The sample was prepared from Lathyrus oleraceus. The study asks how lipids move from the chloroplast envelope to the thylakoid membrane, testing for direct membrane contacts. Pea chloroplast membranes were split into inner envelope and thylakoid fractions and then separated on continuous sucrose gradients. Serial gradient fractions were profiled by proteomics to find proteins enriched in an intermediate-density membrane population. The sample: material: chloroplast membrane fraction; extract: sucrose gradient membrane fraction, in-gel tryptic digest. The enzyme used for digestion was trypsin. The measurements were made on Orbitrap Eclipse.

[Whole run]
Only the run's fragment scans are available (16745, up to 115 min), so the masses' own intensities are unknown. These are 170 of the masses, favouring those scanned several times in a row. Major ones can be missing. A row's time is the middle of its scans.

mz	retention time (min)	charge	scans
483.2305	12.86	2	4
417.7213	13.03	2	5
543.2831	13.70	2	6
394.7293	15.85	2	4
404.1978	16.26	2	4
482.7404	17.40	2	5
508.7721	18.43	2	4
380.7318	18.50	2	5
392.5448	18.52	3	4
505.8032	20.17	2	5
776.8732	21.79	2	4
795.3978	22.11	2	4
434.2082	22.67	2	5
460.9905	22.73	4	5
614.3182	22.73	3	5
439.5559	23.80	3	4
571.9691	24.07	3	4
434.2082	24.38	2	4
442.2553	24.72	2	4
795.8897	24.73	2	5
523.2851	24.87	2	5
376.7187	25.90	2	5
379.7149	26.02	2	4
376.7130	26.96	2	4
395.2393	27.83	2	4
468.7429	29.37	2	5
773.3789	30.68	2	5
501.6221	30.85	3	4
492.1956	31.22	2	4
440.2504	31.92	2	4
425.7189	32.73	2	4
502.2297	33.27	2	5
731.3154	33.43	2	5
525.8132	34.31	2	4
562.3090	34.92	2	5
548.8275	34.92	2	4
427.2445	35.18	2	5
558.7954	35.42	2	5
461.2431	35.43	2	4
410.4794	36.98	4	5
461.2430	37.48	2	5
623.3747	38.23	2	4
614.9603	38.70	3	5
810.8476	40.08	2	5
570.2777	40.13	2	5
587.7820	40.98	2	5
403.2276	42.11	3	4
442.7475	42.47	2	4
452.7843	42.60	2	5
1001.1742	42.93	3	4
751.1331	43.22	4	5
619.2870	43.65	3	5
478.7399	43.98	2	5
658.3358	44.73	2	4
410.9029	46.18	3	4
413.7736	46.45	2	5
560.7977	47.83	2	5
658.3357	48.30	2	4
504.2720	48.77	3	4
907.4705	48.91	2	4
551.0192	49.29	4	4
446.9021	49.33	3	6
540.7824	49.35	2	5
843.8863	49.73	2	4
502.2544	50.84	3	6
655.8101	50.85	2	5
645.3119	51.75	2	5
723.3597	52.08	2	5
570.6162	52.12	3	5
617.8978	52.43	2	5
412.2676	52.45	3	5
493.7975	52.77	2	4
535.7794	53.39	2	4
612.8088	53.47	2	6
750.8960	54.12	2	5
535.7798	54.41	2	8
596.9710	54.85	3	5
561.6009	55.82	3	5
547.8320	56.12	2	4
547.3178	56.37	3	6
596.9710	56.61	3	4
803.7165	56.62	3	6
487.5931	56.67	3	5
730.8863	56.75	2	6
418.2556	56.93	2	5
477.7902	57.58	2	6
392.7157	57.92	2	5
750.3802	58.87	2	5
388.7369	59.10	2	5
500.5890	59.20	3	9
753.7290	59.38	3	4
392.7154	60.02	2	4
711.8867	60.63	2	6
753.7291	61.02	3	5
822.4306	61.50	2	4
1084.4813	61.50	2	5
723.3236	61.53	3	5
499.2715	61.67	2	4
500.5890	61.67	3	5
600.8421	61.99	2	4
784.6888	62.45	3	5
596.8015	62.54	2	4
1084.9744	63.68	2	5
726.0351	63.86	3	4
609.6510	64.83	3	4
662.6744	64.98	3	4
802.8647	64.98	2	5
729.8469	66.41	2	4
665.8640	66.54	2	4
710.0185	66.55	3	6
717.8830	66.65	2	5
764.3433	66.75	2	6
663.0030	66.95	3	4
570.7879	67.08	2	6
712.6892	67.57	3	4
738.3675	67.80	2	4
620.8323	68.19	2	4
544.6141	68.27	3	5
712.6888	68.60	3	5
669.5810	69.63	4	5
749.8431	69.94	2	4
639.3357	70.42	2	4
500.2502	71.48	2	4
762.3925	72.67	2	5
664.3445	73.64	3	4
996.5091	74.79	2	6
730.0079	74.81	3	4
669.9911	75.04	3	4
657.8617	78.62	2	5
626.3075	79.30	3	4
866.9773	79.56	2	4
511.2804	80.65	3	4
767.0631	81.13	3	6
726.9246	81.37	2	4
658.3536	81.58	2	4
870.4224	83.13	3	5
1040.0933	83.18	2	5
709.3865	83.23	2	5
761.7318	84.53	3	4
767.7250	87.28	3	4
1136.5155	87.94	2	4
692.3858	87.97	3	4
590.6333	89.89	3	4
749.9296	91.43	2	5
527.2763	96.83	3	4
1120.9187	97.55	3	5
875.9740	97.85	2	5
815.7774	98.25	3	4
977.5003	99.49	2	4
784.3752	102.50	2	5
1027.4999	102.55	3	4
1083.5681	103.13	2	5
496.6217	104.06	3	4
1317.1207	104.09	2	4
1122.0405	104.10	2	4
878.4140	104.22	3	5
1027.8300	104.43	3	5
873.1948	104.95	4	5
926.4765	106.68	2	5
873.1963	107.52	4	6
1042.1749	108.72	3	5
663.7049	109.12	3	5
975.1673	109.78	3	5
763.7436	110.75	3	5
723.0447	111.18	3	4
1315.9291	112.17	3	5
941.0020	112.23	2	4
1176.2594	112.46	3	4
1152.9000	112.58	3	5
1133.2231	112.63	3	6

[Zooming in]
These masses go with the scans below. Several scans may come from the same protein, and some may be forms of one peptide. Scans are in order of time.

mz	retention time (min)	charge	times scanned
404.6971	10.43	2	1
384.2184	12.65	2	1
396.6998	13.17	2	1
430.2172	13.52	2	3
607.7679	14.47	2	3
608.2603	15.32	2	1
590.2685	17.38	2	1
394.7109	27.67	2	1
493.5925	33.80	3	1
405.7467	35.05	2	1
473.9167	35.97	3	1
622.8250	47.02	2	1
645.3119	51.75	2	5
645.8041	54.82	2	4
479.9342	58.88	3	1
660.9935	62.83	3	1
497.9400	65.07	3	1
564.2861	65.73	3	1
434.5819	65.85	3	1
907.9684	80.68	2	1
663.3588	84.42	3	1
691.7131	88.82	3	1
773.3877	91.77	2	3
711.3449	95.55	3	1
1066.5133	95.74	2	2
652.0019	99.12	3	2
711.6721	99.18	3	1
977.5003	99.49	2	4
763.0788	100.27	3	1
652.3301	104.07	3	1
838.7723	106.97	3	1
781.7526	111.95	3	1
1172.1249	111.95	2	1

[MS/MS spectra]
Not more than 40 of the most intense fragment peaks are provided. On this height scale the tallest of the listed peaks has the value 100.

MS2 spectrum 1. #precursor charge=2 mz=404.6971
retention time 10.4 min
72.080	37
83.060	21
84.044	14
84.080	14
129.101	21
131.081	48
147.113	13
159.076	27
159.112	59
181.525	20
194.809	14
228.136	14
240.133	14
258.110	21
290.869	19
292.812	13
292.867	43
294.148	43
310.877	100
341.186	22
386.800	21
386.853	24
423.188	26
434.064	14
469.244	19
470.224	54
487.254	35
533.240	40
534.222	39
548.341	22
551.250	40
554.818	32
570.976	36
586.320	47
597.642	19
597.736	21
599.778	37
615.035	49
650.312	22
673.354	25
Top hit: ASVQEM[+15.9949]K
Chance of being right: 99%
Source protein: Thylakoid lumenal 29 kDa protein (KIW84_022219, A0A9D4YA34)
Assigned peaks:
131.081: a2
586.320: y5-CH4SO
294.148: y2
551.250: y4
533.240: y4-H2O
534.222: y4-NH3
72.080: imm. V
487.254: y4-CH4SO
159.076: b2
423.188: y3
673.354: y6-CH4SO
650.312: y5
129.101: y1-H2O
240.133: b3-H2O
84.080: imm. K-NH3
84.044: imm. E-H2O
147.113: y1

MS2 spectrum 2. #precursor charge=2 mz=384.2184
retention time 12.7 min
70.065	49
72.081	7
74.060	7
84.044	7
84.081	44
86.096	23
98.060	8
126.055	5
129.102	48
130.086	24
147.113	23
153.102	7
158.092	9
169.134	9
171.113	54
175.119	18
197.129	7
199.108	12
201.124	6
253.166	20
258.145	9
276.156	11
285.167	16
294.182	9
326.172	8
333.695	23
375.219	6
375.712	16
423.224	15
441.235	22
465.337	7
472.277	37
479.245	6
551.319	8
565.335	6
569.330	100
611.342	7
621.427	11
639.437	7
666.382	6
Top hit: TPPPVEK
Chance of being right: 99%
Source protein: RRM domain-containing protein (KIW84_051668, A0A9D4WMP7)
Assigned peaks:
569.330: y5
171.113: a2
70.065: imm. P
129.102: y1-H2O
84.081: imm. K-NH3
472.277: y4
130.086: y1-NH3
333.695: y6^2
147.113: y1
285.167: y5^2
423.224: int. PPVE
199.108: b2
276.156: y2
258.145: y2-H2O
294.182: int. PPV
169.134: int. PV-CO
326.172: int. PVE
551.319: y5-H2O
197.129: int. PV
84.044: imm. E-H2O
72.081: imm. V
74.060: a1
666.382: y6

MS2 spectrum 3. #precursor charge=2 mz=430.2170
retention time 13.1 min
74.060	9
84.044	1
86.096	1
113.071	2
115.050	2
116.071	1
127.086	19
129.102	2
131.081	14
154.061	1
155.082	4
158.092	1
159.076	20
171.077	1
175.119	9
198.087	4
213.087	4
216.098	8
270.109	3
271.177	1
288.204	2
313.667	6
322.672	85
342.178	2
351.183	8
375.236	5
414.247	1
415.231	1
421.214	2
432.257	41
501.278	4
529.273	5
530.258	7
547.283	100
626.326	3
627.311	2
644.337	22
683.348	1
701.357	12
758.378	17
Top hit: TGGPN[+0.9840]GSIR
Chance of being right: 99%
Source protein: Thylakoid lumenal 29 kDa protein (KIW84_022219, A0A9D4YA34)
Assigned peaks:
547.283: y5
322.672: y6^2
432.257: y4
644.337: y6
159.076: b2
127.086: int. GP-CO
758.378: y8
131.081: a2
701.357: y7
74.060: a1
175.119: y1
351.183: y7^2
216.098: b3
530.258: y5-NH3
313.667: y6-H2O^2
529.273: y5-H2O
375.236: y3
155.082: int. GP
213.087: int. PN[+0.9840]
198.087: b3-H2O
270.109: int. GPN[+0.9840]
626.326: y6-H2O
342.178: y7-H2O^2
288.204: y2
421.214: p-H2O^2
115.050: int. GG
627.311: y6-NH3
415.231: y4-NH3
86.096: imm. L/I
683.348: y7-H2O
158.092: y1-NH3
271.177: y2-NH3
414.247: y4-H2O

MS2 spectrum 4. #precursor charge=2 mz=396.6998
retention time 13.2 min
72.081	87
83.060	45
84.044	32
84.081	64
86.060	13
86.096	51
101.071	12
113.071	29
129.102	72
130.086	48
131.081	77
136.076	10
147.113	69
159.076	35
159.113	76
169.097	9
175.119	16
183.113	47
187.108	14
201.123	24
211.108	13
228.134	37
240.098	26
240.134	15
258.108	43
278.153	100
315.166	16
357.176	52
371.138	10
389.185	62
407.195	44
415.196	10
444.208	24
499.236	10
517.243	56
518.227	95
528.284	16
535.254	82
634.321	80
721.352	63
Relative to scan 1, this peptide measures about 15.99 Da lighter. Shared peaks include that scan's b2 and y1. Shifted by that mass: scan 1's y2 to 278.153, y3 to 407.195, y4 to 535.254, y5 to 634.321.
Top hit: ASVQEMK
Chance of being right: 99%
Source protein: Thylakoid lumenal 29 kDa protein (KIW84_022219, A0A9D4YA34)
Assigned peaks:
278.153: y2
518.227: y4-NH3
72.081: imm. V
535.254: y4
634.321: y5
131.081: a2
159.113: int. SV-CO
129.102: y1-H2O
147.113: y1
84.081: imm. K-NH3
721.352: y6
389.185: y3-H2O
517.243: y4-H2O
357.176: int. VQE
130.086: y1-NH3
407.195: y3
258.108: int. QE
228.134: int. VQ
159.076: b2
84.044: imm. E-H2O
240.098: int. QE-H2O
444.208: int. SVQE
315.166: int. SVQ
240.134: b3-H2O
187.108: int. SV
101.071: imm. Q
169.097: int. SV-H2O

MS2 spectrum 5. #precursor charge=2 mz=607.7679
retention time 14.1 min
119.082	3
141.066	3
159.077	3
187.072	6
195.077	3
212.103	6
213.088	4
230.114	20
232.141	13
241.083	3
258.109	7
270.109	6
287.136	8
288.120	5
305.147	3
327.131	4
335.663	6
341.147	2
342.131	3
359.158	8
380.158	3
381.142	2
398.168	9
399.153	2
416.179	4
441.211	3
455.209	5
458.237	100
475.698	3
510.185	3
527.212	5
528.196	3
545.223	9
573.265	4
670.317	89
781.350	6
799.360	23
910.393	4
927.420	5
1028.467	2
Top hit: ADTQEPDPEGR
Chance of being right: 99%
Source protein: Thylakoid lumenal 29 kDa protein (KIW84_022219, A0A9D4YA34)
Assigned peaks:
458.237: y4
670.317: y6
799.360: y7
230.114: int. TQ
232.141: y2
398.168: b4-H2O
545.223: b5
287.136: y5^2
359.158: int. TQE
258.109: int. QE
335.663: y6^2
187.072: b2
270.109: b3-H2O
781.350: y7-H2O
212.103: int. TQ-H2O
288.120: b3
455.209: y8-H2O^2
527.212: b5-H2O
927.420: y8
416.179: b4
573.265: y5
910.393: y8-NH3
213.088: int. PD
159.077: a2
528.196: b5-NH3
342.131: int. EPD
441.211: y4-NH3
341.147: int. TQE-H2O
399.153: b4-NH3
1028.467: y9

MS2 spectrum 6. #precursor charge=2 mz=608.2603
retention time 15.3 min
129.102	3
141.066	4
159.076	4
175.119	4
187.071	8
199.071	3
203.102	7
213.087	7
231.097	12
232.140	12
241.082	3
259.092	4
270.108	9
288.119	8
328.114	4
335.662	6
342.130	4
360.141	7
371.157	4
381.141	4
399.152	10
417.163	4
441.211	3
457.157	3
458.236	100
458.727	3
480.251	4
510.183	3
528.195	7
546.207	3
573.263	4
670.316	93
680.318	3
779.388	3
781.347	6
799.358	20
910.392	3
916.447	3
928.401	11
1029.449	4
Compared with scan 5, this peptide measures about 0.98 Da heavier. Recurring here: that scan's b2, b3, y2, y4, y5, y6, y6^2 and y7. Moved by the same mass: that scan's b4 to 417.163, b5 to 546.207, y8 to 928.401, y9 to 1029.449.
Top hit: ADTQ[+0.9840]EPDPEGR
Chance of being right: 99%
Source protein: Thylakoid lumenal 29 kDa protein (KIW84_022219, A0A9D4YA34)
Assigned peaks:
458.236: y4
670.316: y6
799.358: y7
231.097: int. TQ[+0.9840]
232.140: y2
928.401: y8
399.152: b4-H2O
270.108: b3-H2O
288.119: b3
187.071: b2
528.195: b5-H2O
213.087: int. PD
360.141: int. TQ[+0.9840]E
203.102: int. TQ[+0.9840]-CO
781.347: y7-H2O
335.662: y6^2
573.263: y5
259.092: int. Q[+0.9840]E
417.163: b4
175.119: y1
342.130: int. EPD
1029.449: y9
159.076: a2
441.211: y4-NH3
241.082: int. Q[+0.9840]E-H2O
546.207: b5
910.392: y8-H2O

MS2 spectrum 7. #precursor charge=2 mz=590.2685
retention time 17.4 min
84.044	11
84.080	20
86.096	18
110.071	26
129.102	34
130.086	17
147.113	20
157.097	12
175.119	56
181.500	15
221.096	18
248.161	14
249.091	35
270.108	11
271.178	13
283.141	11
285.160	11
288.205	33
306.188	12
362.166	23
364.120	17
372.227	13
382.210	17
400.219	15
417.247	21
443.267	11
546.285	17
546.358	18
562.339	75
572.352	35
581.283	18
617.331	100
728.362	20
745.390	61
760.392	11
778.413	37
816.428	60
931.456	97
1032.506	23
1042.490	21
Top hit: M[+15.9949]TDAQAEELR
Chance of being right: 99%
Source protein: Ferrochelatase (KIW84_071082, A0A9D4VIH0)
Assigned peaks:
617.331: y5
931.456: y8
745.390: y6
816.428: y7
175.119: y1
249.091: b2
288.205: y2
1032.506: y9
417.247: y3
728.362: y6-NH3
86.096: imm. L/I
221.096: a2
364.120: b3
546.285: y4
400.219: y3-NH3
271.178: y2-NH3
84.044: imm. E-H2O

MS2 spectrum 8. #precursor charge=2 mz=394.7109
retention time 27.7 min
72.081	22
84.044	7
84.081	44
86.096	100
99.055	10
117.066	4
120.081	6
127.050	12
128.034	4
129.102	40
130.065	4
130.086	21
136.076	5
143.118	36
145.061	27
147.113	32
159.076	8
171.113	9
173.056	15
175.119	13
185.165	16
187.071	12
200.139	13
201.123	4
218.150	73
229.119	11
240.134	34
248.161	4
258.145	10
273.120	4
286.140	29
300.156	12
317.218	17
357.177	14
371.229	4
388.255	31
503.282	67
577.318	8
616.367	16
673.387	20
Top hit: N[+0.9840]GLDAVAK
Chance of being right: 99%
Source protein: Large ribosomal subunit protein bL28c (KIW84_063292, A0A9D4W7A5)
Assigned peaks:
86.096: imm. L/I
218.150: y2
503.282: y5
84.081: imm. K-NH3
129.102: y1-H2O
143.118: int. GL-CO
147.113: y1
388.255: y4
286.140: b3
145.061: a2
72.081: imm. V
130.086: y1-NH3
673.387: y7
317.218: y3
616.367: y6
173.056: b2
357.177: int. GLDA
200.139: y2-H2O
187.071: int. DA
300.156: int. LDA
229.119: int. LD
258.145: a3
171.113: int. GL
159.076: int. DA-CO
201.123: y2-NH3
371.229: y4-NH3

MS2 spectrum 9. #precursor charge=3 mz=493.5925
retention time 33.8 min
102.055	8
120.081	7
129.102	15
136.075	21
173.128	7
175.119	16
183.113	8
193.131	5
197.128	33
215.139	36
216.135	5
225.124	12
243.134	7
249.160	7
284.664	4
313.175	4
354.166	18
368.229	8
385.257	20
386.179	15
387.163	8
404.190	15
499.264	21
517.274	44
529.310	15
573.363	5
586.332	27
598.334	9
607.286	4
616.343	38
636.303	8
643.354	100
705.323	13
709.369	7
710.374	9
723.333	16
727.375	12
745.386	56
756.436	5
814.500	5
Top hit: SKEGYASIGGGSPLR
Chance of being right: 99%
Source protein: Ferrochelatase (KIW84_071082, A0A9D4VIH0)
Assigned peaks:
643.354: y7
586.332: y6
136.075: imm. Y
385.257: y3
723.333: b7
175.119: y1
529.310: y5
705.323: b7-H2O
102.055: imm. E
368.229: y3-NH3
636.303: b6
193.131: y3^2
216.135: b2
756.436: y8
284.664: y6-H2O^2
313.175: y7-H2O^2

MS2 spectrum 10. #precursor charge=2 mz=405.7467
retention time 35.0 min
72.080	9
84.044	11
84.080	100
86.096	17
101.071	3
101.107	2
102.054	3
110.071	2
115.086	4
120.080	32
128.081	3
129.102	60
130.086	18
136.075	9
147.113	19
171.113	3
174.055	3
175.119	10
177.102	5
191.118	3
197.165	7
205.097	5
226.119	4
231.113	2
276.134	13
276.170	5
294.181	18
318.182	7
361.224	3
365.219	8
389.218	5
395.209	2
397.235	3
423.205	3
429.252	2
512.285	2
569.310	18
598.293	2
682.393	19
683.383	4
Top hit: KLGFAFK
Chance of being right: 99%
Source protein: Epimerase protein SDR39U1 chloroplastic (KIW84_074170, A0A9D4ZWI0)
Assigned peaks:
84.080: imm. K-NH3
129.102: y1-H2O
120.080: imm. F
147.113: y1
682.393: y6
294.181: y2
130.086: y1-NH3
569.310: y5
86.096: imm. L/I
276.134: int. GFA
365.219: y3
318.182: int. LGF
389.218: int. LGFA
276.170: y2-H2O
397.235: p-NH3^2
423.205: int. GFAF
429.252: b4-NH3
101.107: a1
512.285: y4

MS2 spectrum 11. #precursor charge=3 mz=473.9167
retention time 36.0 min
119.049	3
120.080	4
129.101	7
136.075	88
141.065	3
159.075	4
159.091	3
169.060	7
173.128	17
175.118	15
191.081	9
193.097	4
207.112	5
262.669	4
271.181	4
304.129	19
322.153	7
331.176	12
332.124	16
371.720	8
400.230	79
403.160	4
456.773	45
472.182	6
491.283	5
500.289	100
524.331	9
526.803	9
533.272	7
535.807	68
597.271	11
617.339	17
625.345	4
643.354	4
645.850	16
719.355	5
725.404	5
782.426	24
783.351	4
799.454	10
Top hit: EGYASIGGGSPLRR
Chance of being right: 99%
Source protein: Ferrochelatase (KIW84_071082, A0A9D4VIH0)
Assigned peaks:
500.289: y10^2
136.075: imm. Y
400.230: y8^2
535.807: y11^2
456.773: y9^2
782.426: y8-NH3
617.339: y12^2
332.124: b3-H2O
645.850: y13^2
175.118: y1
799.454: y8
526.803: y11-H2O^2
524.331: y4-NH3
371.720: y7^2
169.060: b2-H2O
491.283: y10-H2O^2
725.404: y7-NH3
271.181: y4^2
262.669: y4-NH3^2
159.075: a2
403.160: b4-H2O

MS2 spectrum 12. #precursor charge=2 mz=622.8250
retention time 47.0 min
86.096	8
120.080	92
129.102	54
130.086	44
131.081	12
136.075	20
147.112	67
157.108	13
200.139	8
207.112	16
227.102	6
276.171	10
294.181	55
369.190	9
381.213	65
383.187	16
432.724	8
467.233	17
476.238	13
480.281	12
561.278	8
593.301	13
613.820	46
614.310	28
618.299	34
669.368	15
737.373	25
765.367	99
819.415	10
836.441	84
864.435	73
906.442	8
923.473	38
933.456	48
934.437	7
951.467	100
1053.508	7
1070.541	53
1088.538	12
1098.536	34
Top hit: RPSGYGFVSFK
Chance of being right: 99%
Source protein: RRM domain-containing protein (KIW84_051668, A0A9D4WMP7)
Assigned peaks:
951.467: b9
765.367: b7
120.080: imm. F
836.441: a8
864.435: b8
147.112: y1
381.213: y3
294.181: y2
129.102: y1-H2O
1070.541: a10
933.456: b9-H2O
613.820: p-H2O^2
130.086: y1-NH3
923.473: a9
1098.536: b10
618.299: b6
614.310: p-NH3^2
737.373: a7
136.075: imm. Y
467.233: b9-H2O^2
383.187: b7^2
476.238: b9^2
1088.538: y10
480.281: y4
276.171: y2-H2O
561.278: b5
432.724: b8^2
934.437: b9-NH3

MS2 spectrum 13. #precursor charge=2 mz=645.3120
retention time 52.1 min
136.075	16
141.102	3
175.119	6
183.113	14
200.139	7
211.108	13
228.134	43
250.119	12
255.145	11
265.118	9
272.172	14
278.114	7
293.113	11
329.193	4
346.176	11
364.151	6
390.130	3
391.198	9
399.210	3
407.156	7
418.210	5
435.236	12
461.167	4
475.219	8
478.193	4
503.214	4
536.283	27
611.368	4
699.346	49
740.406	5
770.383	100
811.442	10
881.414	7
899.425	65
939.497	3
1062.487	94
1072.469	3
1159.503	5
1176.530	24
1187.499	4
Top hit: INYEAYTYPR
Chance of being right: 85%
Not ruled out: LNYEAYTYPR 15%
The I/L forms fit the peaks equally well.
Source protein: Thylakoid lumenal 29 kDa protein (KIW84_022219, A0A9D4YA34)
Assigned peaks (first sequence):
770.383: y6
1062.487: y8
899.425: y7
699.346: y5
228.134: b2
536.283: y4
1176.530: y9
136.075: imm. Y
272.172: y2
211.108: b2-NH3
435.236: y3
250.119: int. NY-CO
255.145: y2-NH3
293.113: int. YE
391.198: b3
265.118: int. YT
278.114: int. NY
200.139: a2
881.414: y7-H2O
407.156: int. NYE
175.119: y1
364.151: int. YEA
1159.503: y9-NH3
418.210: y3-NH3
478.193: int. NYEA
503.214: b4-NH3

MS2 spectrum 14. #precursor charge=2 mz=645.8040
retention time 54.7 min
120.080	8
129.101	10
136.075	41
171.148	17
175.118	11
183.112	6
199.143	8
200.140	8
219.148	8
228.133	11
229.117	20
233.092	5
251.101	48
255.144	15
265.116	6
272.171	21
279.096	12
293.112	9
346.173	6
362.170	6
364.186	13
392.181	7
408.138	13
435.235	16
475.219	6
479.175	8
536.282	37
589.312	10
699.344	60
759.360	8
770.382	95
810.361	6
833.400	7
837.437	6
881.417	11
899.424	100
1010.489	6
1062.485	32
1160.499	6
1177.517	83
Compared with scan 13, the neutral mass is about 0.98 Da heavier. Recurring here: scan 13's y1, y2, y3, y4, y5, y6, y7 and y8. Moved by the same mass: that scan's b2 to 229.117, b3 to 392.181, y9 to 1177.517.
Top hit: IN[+0.9840]YEAYTYPR
Chance of being right: 80%
Not ruled out: LN[+0.9840]YEAYTYPR 15%
The I/L forms fit the peaks equally well.
Source protein: Thylakoid lumenal 29 kDa protein (KIW84_022219, A0A9D4YA34)
Assigned peaks (first sequence):
899.424: y7
770.382: y6
1177.517: y9
699.344: y5
251.101: int. N[+0.9840]Y-CO
136.075: imm. Y
536.282: y4
1062.485: y8
272.171: y2
229.117: b2
435.235: y3
255.144: y2-NH3
408.138: int. N[+0.9840]YE
364.186: a3
279.096: int. N[+0.9840]Y
881.417: y7-H2O
175.118: y1
293.112: int. YE
479.175: int. N[+0.9840]YEA
392.181: b3
265.116: int. YT
362.170: int. TYP

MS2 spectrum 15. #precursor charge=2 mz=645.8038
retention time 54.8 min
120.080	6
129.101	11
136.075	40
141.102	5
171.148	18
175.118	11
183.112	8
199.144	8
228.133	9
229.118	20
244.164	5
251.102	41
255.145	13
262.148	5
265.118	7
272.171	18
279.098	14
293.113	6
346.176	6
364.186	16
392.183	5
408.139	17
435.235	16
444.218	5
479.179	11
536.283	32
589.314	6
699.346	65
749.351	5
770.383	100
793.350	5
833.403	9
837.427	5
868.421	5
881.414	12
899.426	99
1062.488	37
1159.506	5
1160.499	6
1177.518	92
Compared with scan 13, this peptide measures about 0.98 Da heavier. The peaks in common include scan 13's y1, y2, y3, y4, y5, y6, y7 and y8. Shifted by that mass: scan 13's b2 to 229.118, b3 to 392.183, y9 to 1177.518.
Top hit: IN[+0.9840]YEAYTYPR
Chance of being right: 80%
Not ruled out: LN[+0.9840]YEAYTYPR 15%
The I/L forms fit the peaks equally well.
Source protein: Thylakoid lumenal 29 kDa protein (KIW84_022219, A0A9D4YA34)
Assigned peaks (first sequence):
770.383: y6
899.426: y7
1177.518: y9
699.346: y5
251.102: int. N[+0.9840]Y-CO
136.075: imm. Y
1062.488: y8
536.283: y4
229.118: b2
272.171: y2
408.139: int. N[+0.9840]YE
435.235: y3
364.186: a3
279.098: int. N[+0.9840]Y
255.145: y2-NH3
881.414: y7-H2O
175.118: y1
479.179: int. N[+0.9840]YEA
265.118: int. YT
293.113: int. YE
1160.499: y9-NH3
392.183: b3
1159.506: y9-H2O

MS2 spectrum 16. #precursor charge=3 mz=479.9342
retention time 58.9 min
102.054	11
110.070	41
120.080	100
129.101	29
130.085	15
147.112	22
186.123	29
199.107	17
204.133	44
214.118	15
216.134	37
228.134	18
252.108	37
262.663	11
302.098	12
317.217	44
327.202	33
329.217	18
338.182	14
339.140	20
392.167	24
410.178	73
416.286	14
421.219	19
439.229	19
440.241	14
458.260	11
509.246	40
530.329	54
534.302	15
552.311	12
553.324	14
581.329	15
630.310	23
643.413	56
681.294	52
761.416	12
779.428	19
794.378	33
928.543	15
Top hit: unassigned

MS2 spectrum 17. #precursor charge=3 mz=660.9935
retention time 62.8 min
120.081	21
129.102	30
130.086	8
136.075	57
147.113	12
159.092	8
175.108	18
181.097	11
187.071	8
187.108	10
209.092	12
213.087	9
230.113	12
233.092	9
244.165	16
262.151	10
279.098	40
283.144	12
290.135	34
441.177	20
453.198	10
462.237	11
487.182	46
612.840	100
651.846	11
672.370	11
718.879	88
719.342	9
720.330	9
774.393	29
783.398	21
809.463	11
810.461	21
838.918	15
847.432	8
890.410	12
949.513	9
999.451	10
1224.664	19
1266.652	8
Compared with scan 5, this peptide measures about 766.44 Da heavier. Recurring here: scan 5's b2. Shifted by that mass, divided by the ion's charge: that scan's y4 to 1224.664 (y10 here), y6^2 to 718.879 (y12^2 here).
Top hit: ADTQEPDPEGRIPIWEK
Chance of being right: 99%
Source protein: Thylakoid lumenal 29 kDa protein (KIW84_022219, A0A9D4YA34)
Assigned peaks:
612.840: y10^2
718.879: y12^2
129.102: y1-H2O
774.393: y13-H2O^2
783.398: y13^2
1224.664: y10
838.918: y14-NH3^2
230.113: int. TQ
147.113: y1
462.237: y3
672.370: y5
213.087: int. PD
187.071: b2
847.432: y14^2
130.086: y1-NH3
159.092: imm. W

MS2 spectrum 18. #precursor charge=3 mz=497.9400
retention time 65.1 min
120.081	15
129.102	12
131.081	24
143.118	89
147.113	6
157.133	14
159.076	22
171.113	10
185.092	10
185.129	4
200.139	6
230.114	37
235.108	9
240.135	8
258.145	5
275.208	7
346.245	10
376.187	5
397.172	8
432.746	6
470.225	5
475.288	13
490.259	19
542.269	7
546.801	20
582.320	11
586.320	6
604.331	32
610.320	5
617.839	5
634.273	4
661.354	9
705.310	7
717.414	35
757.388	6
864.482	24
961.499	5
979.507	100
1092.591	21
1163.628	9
Top hit: GLSAALN[+0.9840]FIEEAKK
Chance of being right: 99%
Source protein: Thylakoid lumenal 29 kDa protein (KIW84_022219, A0A9D4YA34)
Assigned peaks:
979.507: y8
143.118: a2
230.114: int. SAA
717.414: y6
604.331: y5
131.081: int. SA-CO
864.482: y7
159.076: int. SA
1092.591: y9
546.801: y9^2
490.259: y8^2
120.081: imm. F
157.133: int. AL-CO
475.288: y4
129.102: y1-H2O
582.320: y10^2
171.113: b2
346.245: y3
1163.628: y10
661.354: y12^2
240.135: b3-H2O
275.208: y2
757.388: b8-H2O
586.320: y5-H2O
432.746: y7^2
200.139: int. AK
147.113: y1
961.499: y8-H2O
610.320: b7-H2O
258.145: b3
617.839: y11^2
376.187: int. LN[+0.9840]F
185.129: int. AL

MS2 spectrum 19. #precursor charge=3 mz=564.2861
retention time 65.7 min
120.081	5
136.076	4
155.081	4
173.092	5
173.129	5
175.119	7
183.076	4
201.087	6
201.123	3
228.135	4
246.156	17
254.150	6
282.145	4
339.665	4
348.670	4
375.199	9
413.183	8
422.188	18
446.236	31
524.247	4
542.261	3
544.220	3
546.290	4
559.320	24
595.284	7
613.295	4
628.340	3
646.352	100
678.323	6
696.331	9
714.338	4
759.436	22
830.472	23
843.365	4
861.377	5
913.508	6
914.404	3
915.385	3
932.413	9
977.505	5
Top hit: EAVQNATM[+15.9949]ALSLAEAR
Chance of being right: 99%
Source protein: K(+) efflux antiporter 2 (KIW84_045189, A0A9D4XHX9)
Assigned peaks:
646.352: y6
446.236: y4
559.320: y5
830.472: y8
759.436: y7
246.156: y2
696.331: b7-H2O
932.413: b9
375.199: y3
175.119: y1
595.284: b6-H2O
201.087: b2
913.508: y9-CH4SO
173.129: int. LS-CO
173.092: a2
977.505: y9
861.377: b8
183.076: b2-H2O
282.145: b3-H2O
524.247: b5-H2O
228.135: int. VQ
613.295: b6
714.338: b7
843.365: b8-H2O
915.385: b9-NH3
914.404: b9-H2O
201.123: int. LS
628.340: y6-H2O
542.261: b5

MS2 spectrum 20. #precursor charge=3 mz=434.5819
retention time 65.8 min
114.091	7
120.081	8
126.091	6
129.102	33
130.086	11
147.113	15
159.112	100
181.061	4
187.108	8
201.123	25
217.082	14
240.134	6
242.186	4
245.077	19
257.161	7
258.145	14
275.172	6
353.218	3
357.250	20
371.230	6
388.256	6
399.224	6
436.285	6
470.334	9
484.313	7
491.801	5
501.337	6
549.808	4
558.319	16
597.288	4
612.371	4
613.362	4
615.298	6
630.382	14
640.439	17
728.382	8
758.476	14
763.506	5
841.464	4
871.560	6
Top hit: SVDELKELLQK
Chance of being right: 99%
Source protein: K(+) efflux antiporter 2 (KIW84_045189, A0A9D4XHX9)
Assigned peaks:
159.112: a2
129.102: y1-H2O
245.077: int. DE
558.319: y9^2
147.113: y1
217.082: int. DE-CO
630.382: y5
258.145: y2-NH3
758.476: y6
130.086: y1-NH3
187.108: b2
257.161: y2-H2O
484.313: y4-NH3
388.256: y3
436.285: y7^2
501.337: y4
275.172: y2
871.560: y7
371.230: y3-NH3
491.801: y8-H2O^2
242.186: int. LK
612.371: y5-H2O
613.362: y5-NH3
549.808: y9-NH3^2

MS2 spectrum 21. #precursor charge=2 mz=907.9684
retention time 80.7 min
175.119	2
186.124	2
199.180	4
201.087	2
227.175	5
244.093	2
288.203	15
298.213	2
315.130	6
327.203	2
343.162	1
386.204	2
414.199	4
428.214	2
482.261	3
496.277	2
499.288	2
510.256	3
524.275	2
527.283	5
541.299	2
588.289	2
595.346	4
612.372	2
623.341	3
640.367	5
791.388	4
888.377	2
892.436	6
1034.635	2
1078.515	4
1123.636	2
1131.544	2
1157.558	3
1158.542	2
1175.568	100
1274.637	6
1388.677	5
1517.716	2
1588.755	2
Top hit: LLAENVPWTSTAEDIR
Chance of being right: 99%
Source protein: RRM domain-containing protein (KIW84_051668, A0A9D4WMP7)
Assigned peaks:
1175.568: y10
288.203: y2
315.130: int. AEN
1274.637: y11
892.436: y8
640.367: b6
1388.677: y12
227.175: b2
1078.515: y9
199.180: a2
414.199: int. AENV
791.388: y7
1157.558: y10-H2O
623.341: b6-NH3
524.275: b5-NH3
541.299: b5
386.204: y3-NH3
298.213: b3
588.289: y10^2
175.119: y1
201.087: int. AE
428.214: int. LAEN
1588.755: y14
244.093: int. EN
1517.716: y13
612.372: a6
1158.542: y10-NH3
343.162: int. ENV

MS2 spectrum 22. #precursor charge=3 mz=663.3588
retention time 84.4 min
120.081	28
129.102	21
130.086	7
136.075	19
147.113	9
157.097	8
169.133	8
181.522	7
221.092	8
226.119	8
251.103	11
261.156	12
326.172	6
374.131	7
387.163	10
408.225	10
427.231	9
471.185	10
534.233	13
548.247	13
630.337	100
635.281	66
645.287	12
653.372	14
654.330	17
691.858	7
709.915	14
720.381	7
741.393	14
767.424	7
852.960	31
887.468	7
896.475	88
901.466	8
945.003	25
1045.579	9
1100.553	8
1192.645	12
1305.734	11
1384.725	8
Top hit: VPSGNDILFVRPDAVFNK
Chance of being right: 99%
Source protein: glucose-6-phosphate 1-epimerase (KIW84_024598, A0A9D4YKK9)
Assigned peaks:
630.337: y17^3
896.475: y16^2
852.960: y15^2
120.081: imm. F
945.003: y17^2
129.102: y1-H2O
709.915: y12^2
741.393: b14^2
653.372: y11^2
1192.645: y10
261.156: y2
1305.734: y11
408.225: y3
471.185: int. PSGND
147.113: y1
1045.579: y9
169.133: a2
374.131: int. SGND
767.424: y13^2
887.468: y16-H2O^2
130.086: y1-NH3

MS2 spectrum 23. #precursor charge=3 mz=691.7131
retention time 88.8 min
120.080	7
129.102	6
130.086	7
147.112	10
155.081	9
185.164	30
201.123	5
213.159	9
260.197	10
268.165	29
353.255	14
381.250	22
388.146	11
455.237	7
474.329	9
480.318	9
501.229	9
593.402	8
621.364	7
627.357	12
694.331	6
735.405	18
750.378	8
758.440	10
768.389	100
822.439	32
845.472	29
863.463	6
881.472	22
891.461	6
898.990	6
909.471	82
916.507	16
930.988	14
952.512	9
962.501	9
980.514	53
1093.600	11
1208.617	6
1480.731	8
Top hit: VLPGLIGGSADLASSNM[+15.9949]TLLK
Chance of being right: 85%
Not ruled out: VLPGLLGGSADLASSNM[+15.9949]TLLK 15%
The I/L forms fit the peaks equally well.
Source protein: transketolase (KIW84_066448, A0A9D4WI64)
Assigned peaks (first sequence):
909.471: y8
980.514: y9
822.439: y7
185.164: a2
268.165: int. LPG
845.472: y8-CH4SO
381.250: int. LPGL
735.405: y6
916.507: y9-CH4SO
930.988: y19^2
1093.600: y10
147.112: y1
260.197: y2
758.440: y7-CH4SO
480.318: b5
155.081: int. PG
474.329: y4
213.159: b2
962.501: y9-H2O
593.402: b6
1480.731: y15
130.086: y1-NH3
621.364: y5
455.237: y8^2
898.990: y19-CH4SO^2
1208.617: y11
129.102: y1-H2O
891.461: y8-H2O

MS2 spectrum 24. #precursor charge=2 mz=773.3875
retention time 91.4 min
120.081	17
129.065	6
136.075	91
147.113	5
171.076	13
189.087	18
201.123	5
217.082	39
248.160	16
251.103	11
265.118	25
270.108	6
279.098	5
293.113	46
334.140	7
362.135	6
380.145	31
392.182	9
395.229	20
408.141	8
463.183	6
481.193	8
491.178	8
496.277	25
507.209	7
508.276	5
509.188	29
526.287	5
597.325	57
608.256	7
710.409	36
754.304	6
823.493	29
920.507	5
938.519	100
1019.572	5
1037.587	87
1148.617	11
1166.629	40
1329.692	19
Top hit: TDYEVDLITTFTK
Chance of being right: 85%
Not ruled out: TDYEVDILTTFTK 15%
The I/L forms fit the peaks equally well.
Source protein: Thylakoid lumenal 29 kDa protein (KIW84_022219, A0A9D4YA34)
Assigned peaks (first sequence):
938.519: y8
136.075: imm. Y
1037.587: y9
597.325: y5
293.113: int. YE
1166.629: y10
217.082: b2
710.409: y6
380.145: b3
823.493: y7
509.188: b4
496.277: y4
265.118: int. YE-CO
395.229: y3
1329.692: y11
189.087: a2
120.081: imm. F
248.160: y2
251.103: int. DY-CO
1148.617: y10-H2O
392.182: int. YEV
408.141: int. DYE
491.178: b4-H2O
481.193: a4
507.209: int. DYEV
608.256: b5
362.135: b3-H2O
279.098: int. DY
920.507: y8-H2O
147.113: y1
1019.572: y9-H2O

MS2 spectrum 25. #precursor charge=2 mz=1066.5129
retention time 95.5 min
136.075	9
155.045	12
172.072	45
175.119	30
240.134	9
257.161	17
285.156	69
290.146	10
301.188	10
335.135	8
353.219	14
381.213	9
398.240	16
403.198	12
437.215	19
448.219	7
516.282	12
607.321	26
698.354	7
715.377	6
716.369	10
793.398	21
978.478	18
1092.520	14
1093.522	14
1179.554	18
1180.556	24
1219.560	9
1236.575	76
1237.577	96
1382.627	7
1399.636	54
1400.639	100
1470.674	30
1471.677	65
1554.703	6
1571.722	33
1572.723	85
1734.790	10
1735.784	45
Top hit: GNLLYTAYGSNGQWGLFDR
Chance of being right: 99%
Source protein: Thylakoid lumenal 29 kDa protein (KIW84_022219, A0A9D4YA34)
Assigned peaks:
1237.577: y11 13C
1236.575: y11
285.156: b3
1399.636: y12
172.072: b2
1571.722: y14
1470.674: y13
175.119: y1
607.321: y5
1180.556: y10 13C
793.398: y6
437.215: y3
978.478: y8
1179.554: y10
257.161: a3
398.240: b4
1093.522: y9 13C
1092.520: y9
155.045: b2-NH3
1734.790: y15
290.146: y2
136.075: imm. Y
381.213: b4-NH3
1219.560: y11-NH3
715.377: b7-H2O
1554.703: y14-NH3

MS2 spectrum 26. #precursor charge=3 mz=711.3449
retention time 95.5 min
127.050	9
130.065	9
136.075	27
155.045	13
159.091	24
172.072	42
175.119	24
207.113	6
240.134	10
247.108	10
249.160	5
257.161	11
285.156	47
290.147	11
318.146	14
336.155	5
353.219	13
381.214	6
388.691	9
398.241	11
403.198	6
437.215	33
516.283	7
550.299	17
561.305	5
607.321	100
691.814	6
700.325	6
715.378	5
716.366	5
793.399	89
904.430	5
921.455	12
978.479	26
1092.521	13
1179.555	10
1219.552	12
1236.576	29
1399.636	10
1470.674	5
The same neutral mass as scan 25, in a different charge state and at about the same time. The peaks in common include scan 25's y5, y6, y8, y9, y10, y11, y12 and y13.
Top hit: GNLLYTAYGSNGQWGLFDR
Chance of being right: 99%
Source protein: Thylakoid lumenal 29 kDa protein (KIW84_022219, A0A9D4YA34)
Assigned peaks:
607.321: y5
793.399: y6
285.156: b3
172.072: b2
437.215: y3
1236.576: y11
136.075: imm. Y
978.479: y8
175.119: y1
159.091: imm. W
550.299: y4
318.146: int. YTA-H2O
155.045: b2-NH3
1092.521: y9
921.455: y7
1219.552: y11-NH3
257.161: a3
398.241: b4
290.147: y2
1399.636: y12
1179.555: y10
388.691: y6-NH3^2
691.814: y12-NH3^2
700.325: y12^2
381.214: b4-NH3
716.366: b7-NH3
561.305: b5
904.430: y7-NH3
715.378: b7-H2O
1470.674: y13
336.155: int. YTA

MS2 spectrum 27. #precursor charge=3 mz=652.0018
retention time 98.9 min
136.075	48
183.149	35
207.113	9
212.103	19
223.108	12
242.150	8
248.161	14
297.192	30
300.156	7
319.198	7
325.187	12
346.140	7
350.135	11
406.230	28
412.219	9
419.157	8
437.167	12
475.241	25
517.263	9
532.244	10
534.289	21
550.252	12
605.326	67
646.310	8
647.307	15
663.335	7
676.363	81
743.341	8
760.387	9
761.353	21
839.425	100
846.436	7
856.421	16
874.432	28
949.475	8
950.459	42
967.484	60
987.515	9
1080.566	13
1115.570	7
Top hit: GGPISYADLIQYAAQSATK
Chance of being right: 99%
Source protein: Thylakoid lumenal 29 kDa protein (KIW84_022219, A0A9D4YA34)
Assigned peaks:
839.425: y8
676.363: y7
605.326: y6
967.484: y9
136.075: imm. Y
950.459: y9-NH3
297.192: a4
406.230: y4
874.432: b9
475.241: y9-H2O^2
534.289: y5
761.353: b8
212.103: b3
856.421: b9-H2O
647.307: int. PISYAD
248.161: y2
1080.566: y10
325.187: b4
437.167: int. SYAD
350.135: int. YAD
987.515: b10
412.219: b5
517.263: y5-NH3
743.341: b8-H2O
949.475: y9-H2O
242.150: int. IQ
319.198: y3
846.436: a9
1115.570: b11
300.156: int. ADL

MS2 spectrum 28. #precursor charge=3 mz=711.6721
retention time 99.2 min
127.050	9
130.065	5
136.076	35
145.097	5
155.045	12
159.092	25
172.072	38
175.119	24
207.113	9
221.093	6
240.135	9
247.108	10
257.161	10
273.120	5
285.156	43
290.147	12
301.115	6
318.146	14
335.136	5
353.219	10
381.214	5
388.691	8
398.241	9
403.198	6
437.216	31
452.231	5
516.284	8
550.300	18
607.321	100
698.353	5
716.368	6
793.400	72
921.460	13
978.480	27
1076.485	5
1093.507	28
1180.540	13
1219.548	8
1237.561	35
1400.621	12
Against scan 26, this peptide measures about 0.98 Da heavier. Shared peaks include scan 26's y1, y2, y3, y4, y5, y6, y7 and y8. Shifted by that mass: scan 26's y9 to 1093.507, y10 to 1180.540, y11 to 1237.561, y12 to 1400.621.
Top hit: GNLLYTAYGSN[+0.9840]GQWGLFDR
Chance of being right: 99%
Source protein: Thylakoid lumenal 29 kDa protein (KIW84_022219, A0A9D4YA34)
Assigned peaks:
607.321: y5
793.400: y6
285.156: b3
172.072: b2
1237.561: y11
136.076: imm. Y
437.216: y3
1093.507: y9
978.480: y8
159.092: imm. W
175.119: y1
550.300: y4
921.460: y7
1180.540: y10
155.045: b2-NH3
1400.621: y12
290.147: y2
257.161: a3
398.241: b4
1219.548: y11-H2O
388.691: y6-NH3^2
301.115: int. N[+0.9840]GQ
716.368: b7-NH3
221.093: int. YG
452.231: y7-H2O^2
1076.485: y9-NH3
273.120: y2-NH3
381.214: b4-NH3

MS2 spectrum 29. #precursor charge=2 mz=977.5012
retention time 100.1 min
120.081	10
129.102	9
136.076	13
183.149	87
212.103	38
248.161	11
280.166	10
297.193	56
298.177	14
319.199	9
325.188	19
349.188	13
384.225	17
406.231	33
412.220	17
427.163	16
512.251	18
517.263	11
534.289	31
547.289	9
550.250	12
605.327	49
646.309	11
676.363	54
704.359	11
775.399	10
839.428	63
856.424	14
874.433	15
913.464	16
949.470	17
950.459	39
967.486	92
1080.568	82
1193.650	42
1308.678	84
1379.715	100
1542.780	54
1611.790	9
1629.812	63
Same neutral mass as scan 27, in a different charge state. Recurring here: that scan's y3, y4, y5, y6, y7, y8, y9 and y10.
Top hit: GGPISYADLIQYAAQSATK
Chance of being right: 99%
Source protein: Thylakoid lumenal 29 kDa protein (KIW84_022219, A0A9D4YA34)
Assigned peaks:
1379.715: y13
967.486: y9
1308.678: y12
1080.568: y10
1629.812: y15
839.428: y8
297.193: a4
676.363: y7
1542.780: y14
605.327: y6
1193.650: y11
950.459: y9-NH3
212.103: b3
406.231: y4
534.289: y5
325.188: b4
949.470: y9-H2O
384.225: a5
412.220: b5
874.433: b9
856.424: b9-H2O
298.177: int. PIS
136.076: imm. Y
248.161: y2
517.263: y5-NH3
280.166: int. PIS-H2O
319.199: y3
1611.790: y15-H2O
129.102: y1-H2O

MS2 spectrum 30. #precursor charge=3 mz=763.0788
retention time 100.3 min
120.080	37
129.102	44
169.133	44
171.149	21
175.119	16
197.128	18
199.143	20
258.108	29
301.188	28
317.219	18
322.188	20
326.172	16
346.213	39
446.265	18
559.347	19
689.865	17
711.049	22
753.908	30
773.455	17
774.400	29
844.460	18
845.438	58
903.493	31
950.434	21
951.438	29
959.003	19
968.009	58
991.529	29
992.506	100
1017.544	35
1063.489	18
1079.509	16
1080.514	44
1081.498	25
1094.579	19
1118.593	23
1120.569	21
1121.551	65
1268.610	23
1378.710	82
Top hit: VGPVEWLKPYTDETIIELGK
Chance of being right: 99%
Source protein: Ferrochelatase (KIW84_071082, A0A9D4VIH0)
Assigned peaks:
1378.710: y12
968.009: y16^2
129.102: a2
1017.544: y9
903.493: y15^2
753.908: y13^2
1118.593: y10
711.049: y18^3
959.003: y16-H2O^2
1094.579: y19^2
559.347: y5
317.219: y3
446.265: y4
689.865: y12^2
326.172: int. PVE

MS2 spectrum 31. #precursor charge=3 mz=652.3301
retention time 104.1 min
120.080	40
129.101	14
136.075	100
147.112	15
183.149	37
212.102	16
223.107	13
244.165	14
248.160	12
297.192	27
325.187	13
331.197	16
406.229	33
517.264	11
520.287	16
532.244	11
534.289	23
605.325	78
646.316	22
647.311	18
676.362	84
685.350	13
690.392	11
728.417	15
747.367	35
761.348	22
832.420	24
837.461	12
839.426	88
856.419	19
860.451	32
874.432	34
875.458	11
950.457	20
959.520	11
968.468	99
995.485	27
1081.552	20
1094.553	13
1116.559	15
Compared with scan 29, the neutral mass is about 0.98 Da heavier. The peaks in common include scan 29's b4, b9, y2, y4, y5, y6, y7 and y8. Moved by the same mass: that scan's y9 to 968.468, y10 to 1081.552.
Top hit: GGPISYADLIQ[+0.9840]YAAQSATK
Chance of being right: 99%
Source protein: Thylakoid lumenal 29 kDa protein (KIW84_022219, A0A9D4YA34)
Assigned peaks:
136.075: imm. Y
968.468: y9
839.426: y8
676.362: y7
605.325: y6
874.432: b9
406.229: y4
297.192: a4
534.289: y5
646.316: b7
761.348: b8
1081.552: y10
950.457: y9-H2O
856.419: b9-H2O
212.102: b3
1116.559: b11
147.112: y1
129.101: y1-H2O
325.187: b4
248.160: y2
517.264: y5-NH3

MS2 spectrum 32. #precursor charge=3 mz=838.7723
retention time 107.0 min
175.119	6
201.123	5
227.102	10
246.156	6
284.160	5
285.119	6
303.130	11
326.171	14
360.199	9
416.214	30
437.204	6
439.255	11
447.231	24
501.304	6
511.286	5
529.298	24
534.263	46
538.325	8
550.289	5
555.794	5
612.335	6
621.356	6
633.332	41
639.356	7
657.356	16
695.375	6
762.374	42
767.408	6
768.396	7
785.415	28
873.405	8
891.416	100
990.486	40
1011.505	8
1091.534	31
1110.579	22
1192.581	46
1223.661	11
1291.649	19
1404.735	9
Top hit: SSQLLQQPEVIVTTVEEVSSNAR
Chance of being right: 99%
Source protein: K(+) efflux antiporter 2 (KIW84_045189, A0A9D4XHX9)
Assigned peaks:
891.416: y8
1192.581: y11
534.263: y5
762.374: y7
633.332: y6
990.486: y9
1091.534: y10
416.214: b4
785.415: b7
447.231: y4
529.298: b5
1110.579: b10
1291.649: y12
657.356: b6
326.171: int. PEV
1223.661: b11
303.130: b3
439.255: int. PEVI
227.102: int. PE
360.199: y3
1404.735: y13
538.325: int. PEVIV
873.405: y8-H2O
1011.505: b9
767.408: b7-H2O
501.304: a5
175.119: y1
246.156: y2
285.119: b3-H2O
437.204: y8-H2O^2
511.286: b5-H2O
201.123: int. VT

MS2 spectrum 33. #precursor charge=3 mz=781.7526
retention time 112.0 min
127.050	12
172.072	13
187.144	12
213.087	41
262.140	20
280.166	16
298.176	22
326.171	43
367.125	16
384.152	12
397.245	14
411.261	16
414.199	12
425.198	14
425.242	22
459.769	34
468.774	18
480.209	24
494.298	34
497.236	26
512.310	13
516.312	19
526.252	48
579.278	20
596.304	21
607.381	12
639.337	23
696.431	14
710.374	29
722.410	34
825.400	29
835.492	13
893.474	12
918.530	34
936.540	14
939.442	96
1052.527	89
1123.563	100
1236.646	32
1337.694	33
Top hit: GNPDIVPSLLTLAINDALTYDK
Chance of being right: 99%
Source protein: Thylakoid lumenal 29 kDa protein (KIW84_022219, A0A9D4YA34)
Assigned peaks:
1123.563: y10
939.442: y8
1052.527: y9
526.252: y4
326.171: int. PDI
213.087: int. PD
1337.694: y12
1236.646: y11
825.400: y7
710.374: y6
497.236: b5
480.209: b5-NH3
639.337: y5
425.242: int. PDIV
298.176: int. PSL
596.304: b6
262.140: y2
579.278: b6-NH3
280.166: int. PSL-H2O
367.125: b4-NH3
411.261: int. PSLL
397.245: int. IVPS
512.310: int. PSLLT
172.072: b2
893.474: b9
414.199: int. AIND
384.152: b4

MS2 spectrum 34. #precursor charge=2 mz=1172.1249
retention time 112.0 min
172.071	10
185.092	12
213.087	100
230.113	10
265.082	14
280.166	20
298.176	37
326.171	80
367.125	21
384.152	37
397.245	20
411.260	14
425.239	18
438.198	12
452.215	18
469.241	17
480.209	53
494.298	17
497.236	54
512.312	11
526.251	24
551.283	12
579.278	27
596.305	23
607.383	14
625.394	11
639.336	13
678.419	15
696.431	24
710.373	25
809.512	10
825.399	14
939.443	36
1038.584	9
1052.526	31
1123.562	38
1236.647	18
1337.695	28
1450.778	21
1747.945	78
Same neutral mass as scan 33, in a different charge state and at about the same time. Shared peaks include scan 33's y5, y6, y7, y8, y9, y10, y11 and y12.
Top hit: GNPDIVPSLLTLAINDALTYDK
Chance of being right: 98%
Source protein: Thylakoid lumenal 29 kDa protein (KIW84_022219, A0A9D4YA34)
Assigned peaks:
213.087: int. PD
326.171: int. PDI
1747.945: y16
497.236: b5
480.209: b5-NH3
1123.562: y10
384.152: b4
298.176: int. PSL
939.443: y8
1052.526: y9
1337.695: y12
579.278: b6-NH3
710.373: y6
526.251: y4
596.305: b6
1450.778: y13
367.125: b4-NH3
280.166: int. PSL-H2O
397.245: int. IVPS
425.239: int. PDIV
1236.647: y11
469.241: a5
411.260: int. PSLL
825.399: y7
639.336: y5
185.092: int. PS
625.394: int. PSLLTL
512.312: int. PSLLT
172.071: b2

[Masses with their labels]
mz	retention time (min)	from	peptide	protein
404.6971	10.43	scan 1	ASVQEM[+15.9949]K	Thylakoid lumenal 29 kDa protein (A0A9D4YA34)
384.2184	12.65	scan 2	TPPPVEK	RRM domain-containing protein (A0A9D4WMP7)
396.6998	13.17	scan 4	ASVQEMK	Thylakoid lumenal 29 kDa protein (A0A9D4YA34)
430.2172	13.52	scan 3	TGGPN[+0.9840]GSIR	Thylakoid lumenal 29 kDa protein (A0A9D4YA34)
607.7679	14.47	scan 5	ADTQEPDPEGR	Thylakoid lumenal 29 kDa protein (A0A9D4YA34)
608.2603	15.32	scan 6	ADTQ[+0.9840]EPDPEGR	Thylakoid lumenal 29 kDa protein (A0A9D4YA34)
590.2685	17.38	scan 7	M[+15.9949]TDAQAEELR	Ferrochelatase (A0A9D4VIH0)
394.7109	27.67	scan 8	N[+0.9840]GLDAVAK	Large ribosomal subunit protein bL28c (A0A9D4W7A5)
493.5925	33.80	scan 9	SKEGYASIGGGSPLR	Ferrochelatase (A0A9D4VIH0)
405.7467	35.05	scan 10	KLGFAFK	Epimerase protein SDR39U1 chloroplastic (A0A9D4ZWI0)
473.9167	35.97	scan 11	EGYASIGGGSPLRR	Ferrochelatase (A0A9D4VIH0)
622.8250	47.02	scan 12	RPSGYGFVSFK	RRM domain-containing protein (A0A9D4WMP7)
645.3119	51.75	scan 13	INYEAYTYPR	Thylakoid lumenal 29 kDa protein (A0A9D4YA34)
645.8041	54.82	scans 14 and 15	IN[+0.9840]YEAYTYPR (I or L uncertain)	Thylakoid lumenal 29 kDa protein (A0A9D4YA34)
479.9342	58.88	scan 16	no label	-
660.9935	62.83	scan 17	ADTQEPDPEGRIPIWEK	Thylakoid lumenal 29 kDa protein (A0A9D4YA34)
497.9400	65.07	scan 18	GLSAALN[+0.9840]FIEEAKK	Thylakoid lumenal 29 kDa protein (A0A9D4YA34)
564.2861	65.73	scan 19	EAVQNATM[+15.9949]ALSLAEAR	K(+) efflux antiporter 2 (A0A9D4XHX9)
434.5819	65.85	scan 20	SVDELKELLQK	K(+) efflux antiporter 2 (A0A9D4XHX9)
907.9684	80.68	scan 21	LLAENVPWTSTAEDIR	RRM domain-containing protein (A0A9D4WMP7)
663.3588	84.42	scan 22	VPSGNDILFVRPDAVFNK	glucose-6-phosphate 1-epimerase (A0A9D4YKK9)
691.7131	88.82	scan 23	VLPGLIGGSADLASSNM[+15.9949]TLLK	transketolase (A0A9D4WI64)
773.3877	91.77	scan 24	TDYEVDLITTFTK	Thylakoid lumenal 29 kDa protein (A0A9D4YA34)
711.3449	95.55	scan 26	GNLLYTAYGSNGQWGLFDR	Thylakoid lumenal 29 kDa protein (A0A9D4YA34)
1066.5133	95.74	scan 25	GNLLYTAYGSNGQWGLFDR	Thylakoid lumenal 29 kDa protein (A0A9D4YA34)
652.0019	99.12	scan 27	GGPISYADLIQYAAQSATK	Thylakoid lumenal 29 kDa protein (A0A9D4YA34)
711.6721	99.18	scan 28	GNLLYTAYGSN[+0.9840]GQWGLFDR	Thylakoid lumenal 29 kDa protein (A0A9D4YA34)
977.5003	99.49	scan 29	GGPISYADLIQYAAQSATK	Thylakoid lumenal 29 kDa protein (A0A9D4YA34)
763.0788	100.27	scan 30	VGPVEWLKPYTDETIIELGK	Ferrochelatase (A0A9D4VIH0)
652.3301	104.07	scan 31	GGPISYADLIQ[+0.9840]YAAQSATK	Thylakoid lumenal 29 kDa protein (A0A9D4YA34)
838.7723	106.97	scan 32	SSQLLQQPEVIVTTVEEVSSNAR	K(+) efflux antiporter 2 (A0A9D4XHX9)
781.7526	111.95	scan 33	GNPDIVPSLLTLAINDALTYDK	Thylakoid lumenal 29 kDa protein (A0A9D4YA34)
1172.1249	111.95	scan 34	GNPDIVPSLLTLAINDALTYDK	Thylakoid lumenal 29 kDa protein (A0A9D4YA34)

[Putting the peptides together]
- Scans 1, 3, 4, 5, 6, 13, 14, 15, 17, 18, 24, 25, 26, 27, 28, 29, 31, 33 and 34: 10 peptides of Thylakoid lumenal 29 kDa protein (KIW84_022219, A0A9D4YA34). These scans cover residues 112-133, 137-145, 157-170, 178-196, 214-232, 237-260, 314-326 and 334-343 of its 353 residues.
- Scans 2, 12 and 21: 3 peptides of RRM domain-containing protein (KIW84_051668, A0A9D4WMP7). These scans cover residues 98-113, 178-184 and 229-239 of its 297 residues.
- Scans 7, 9, 11 and 30: 4 peptides of Ferrochelatase (KIW84_071082, A0A9D4VIH0). These scans cover residues 170-195 and 355-374 of its 527 residues.
- Scans 19, 20 and 32: 3 peptides of K(+) efflux antiporter 2 (KIW84_045189, A0A9D4XHX9). These scans cover residues 122-132, 191-206 and 521-543 of its 1171 residues.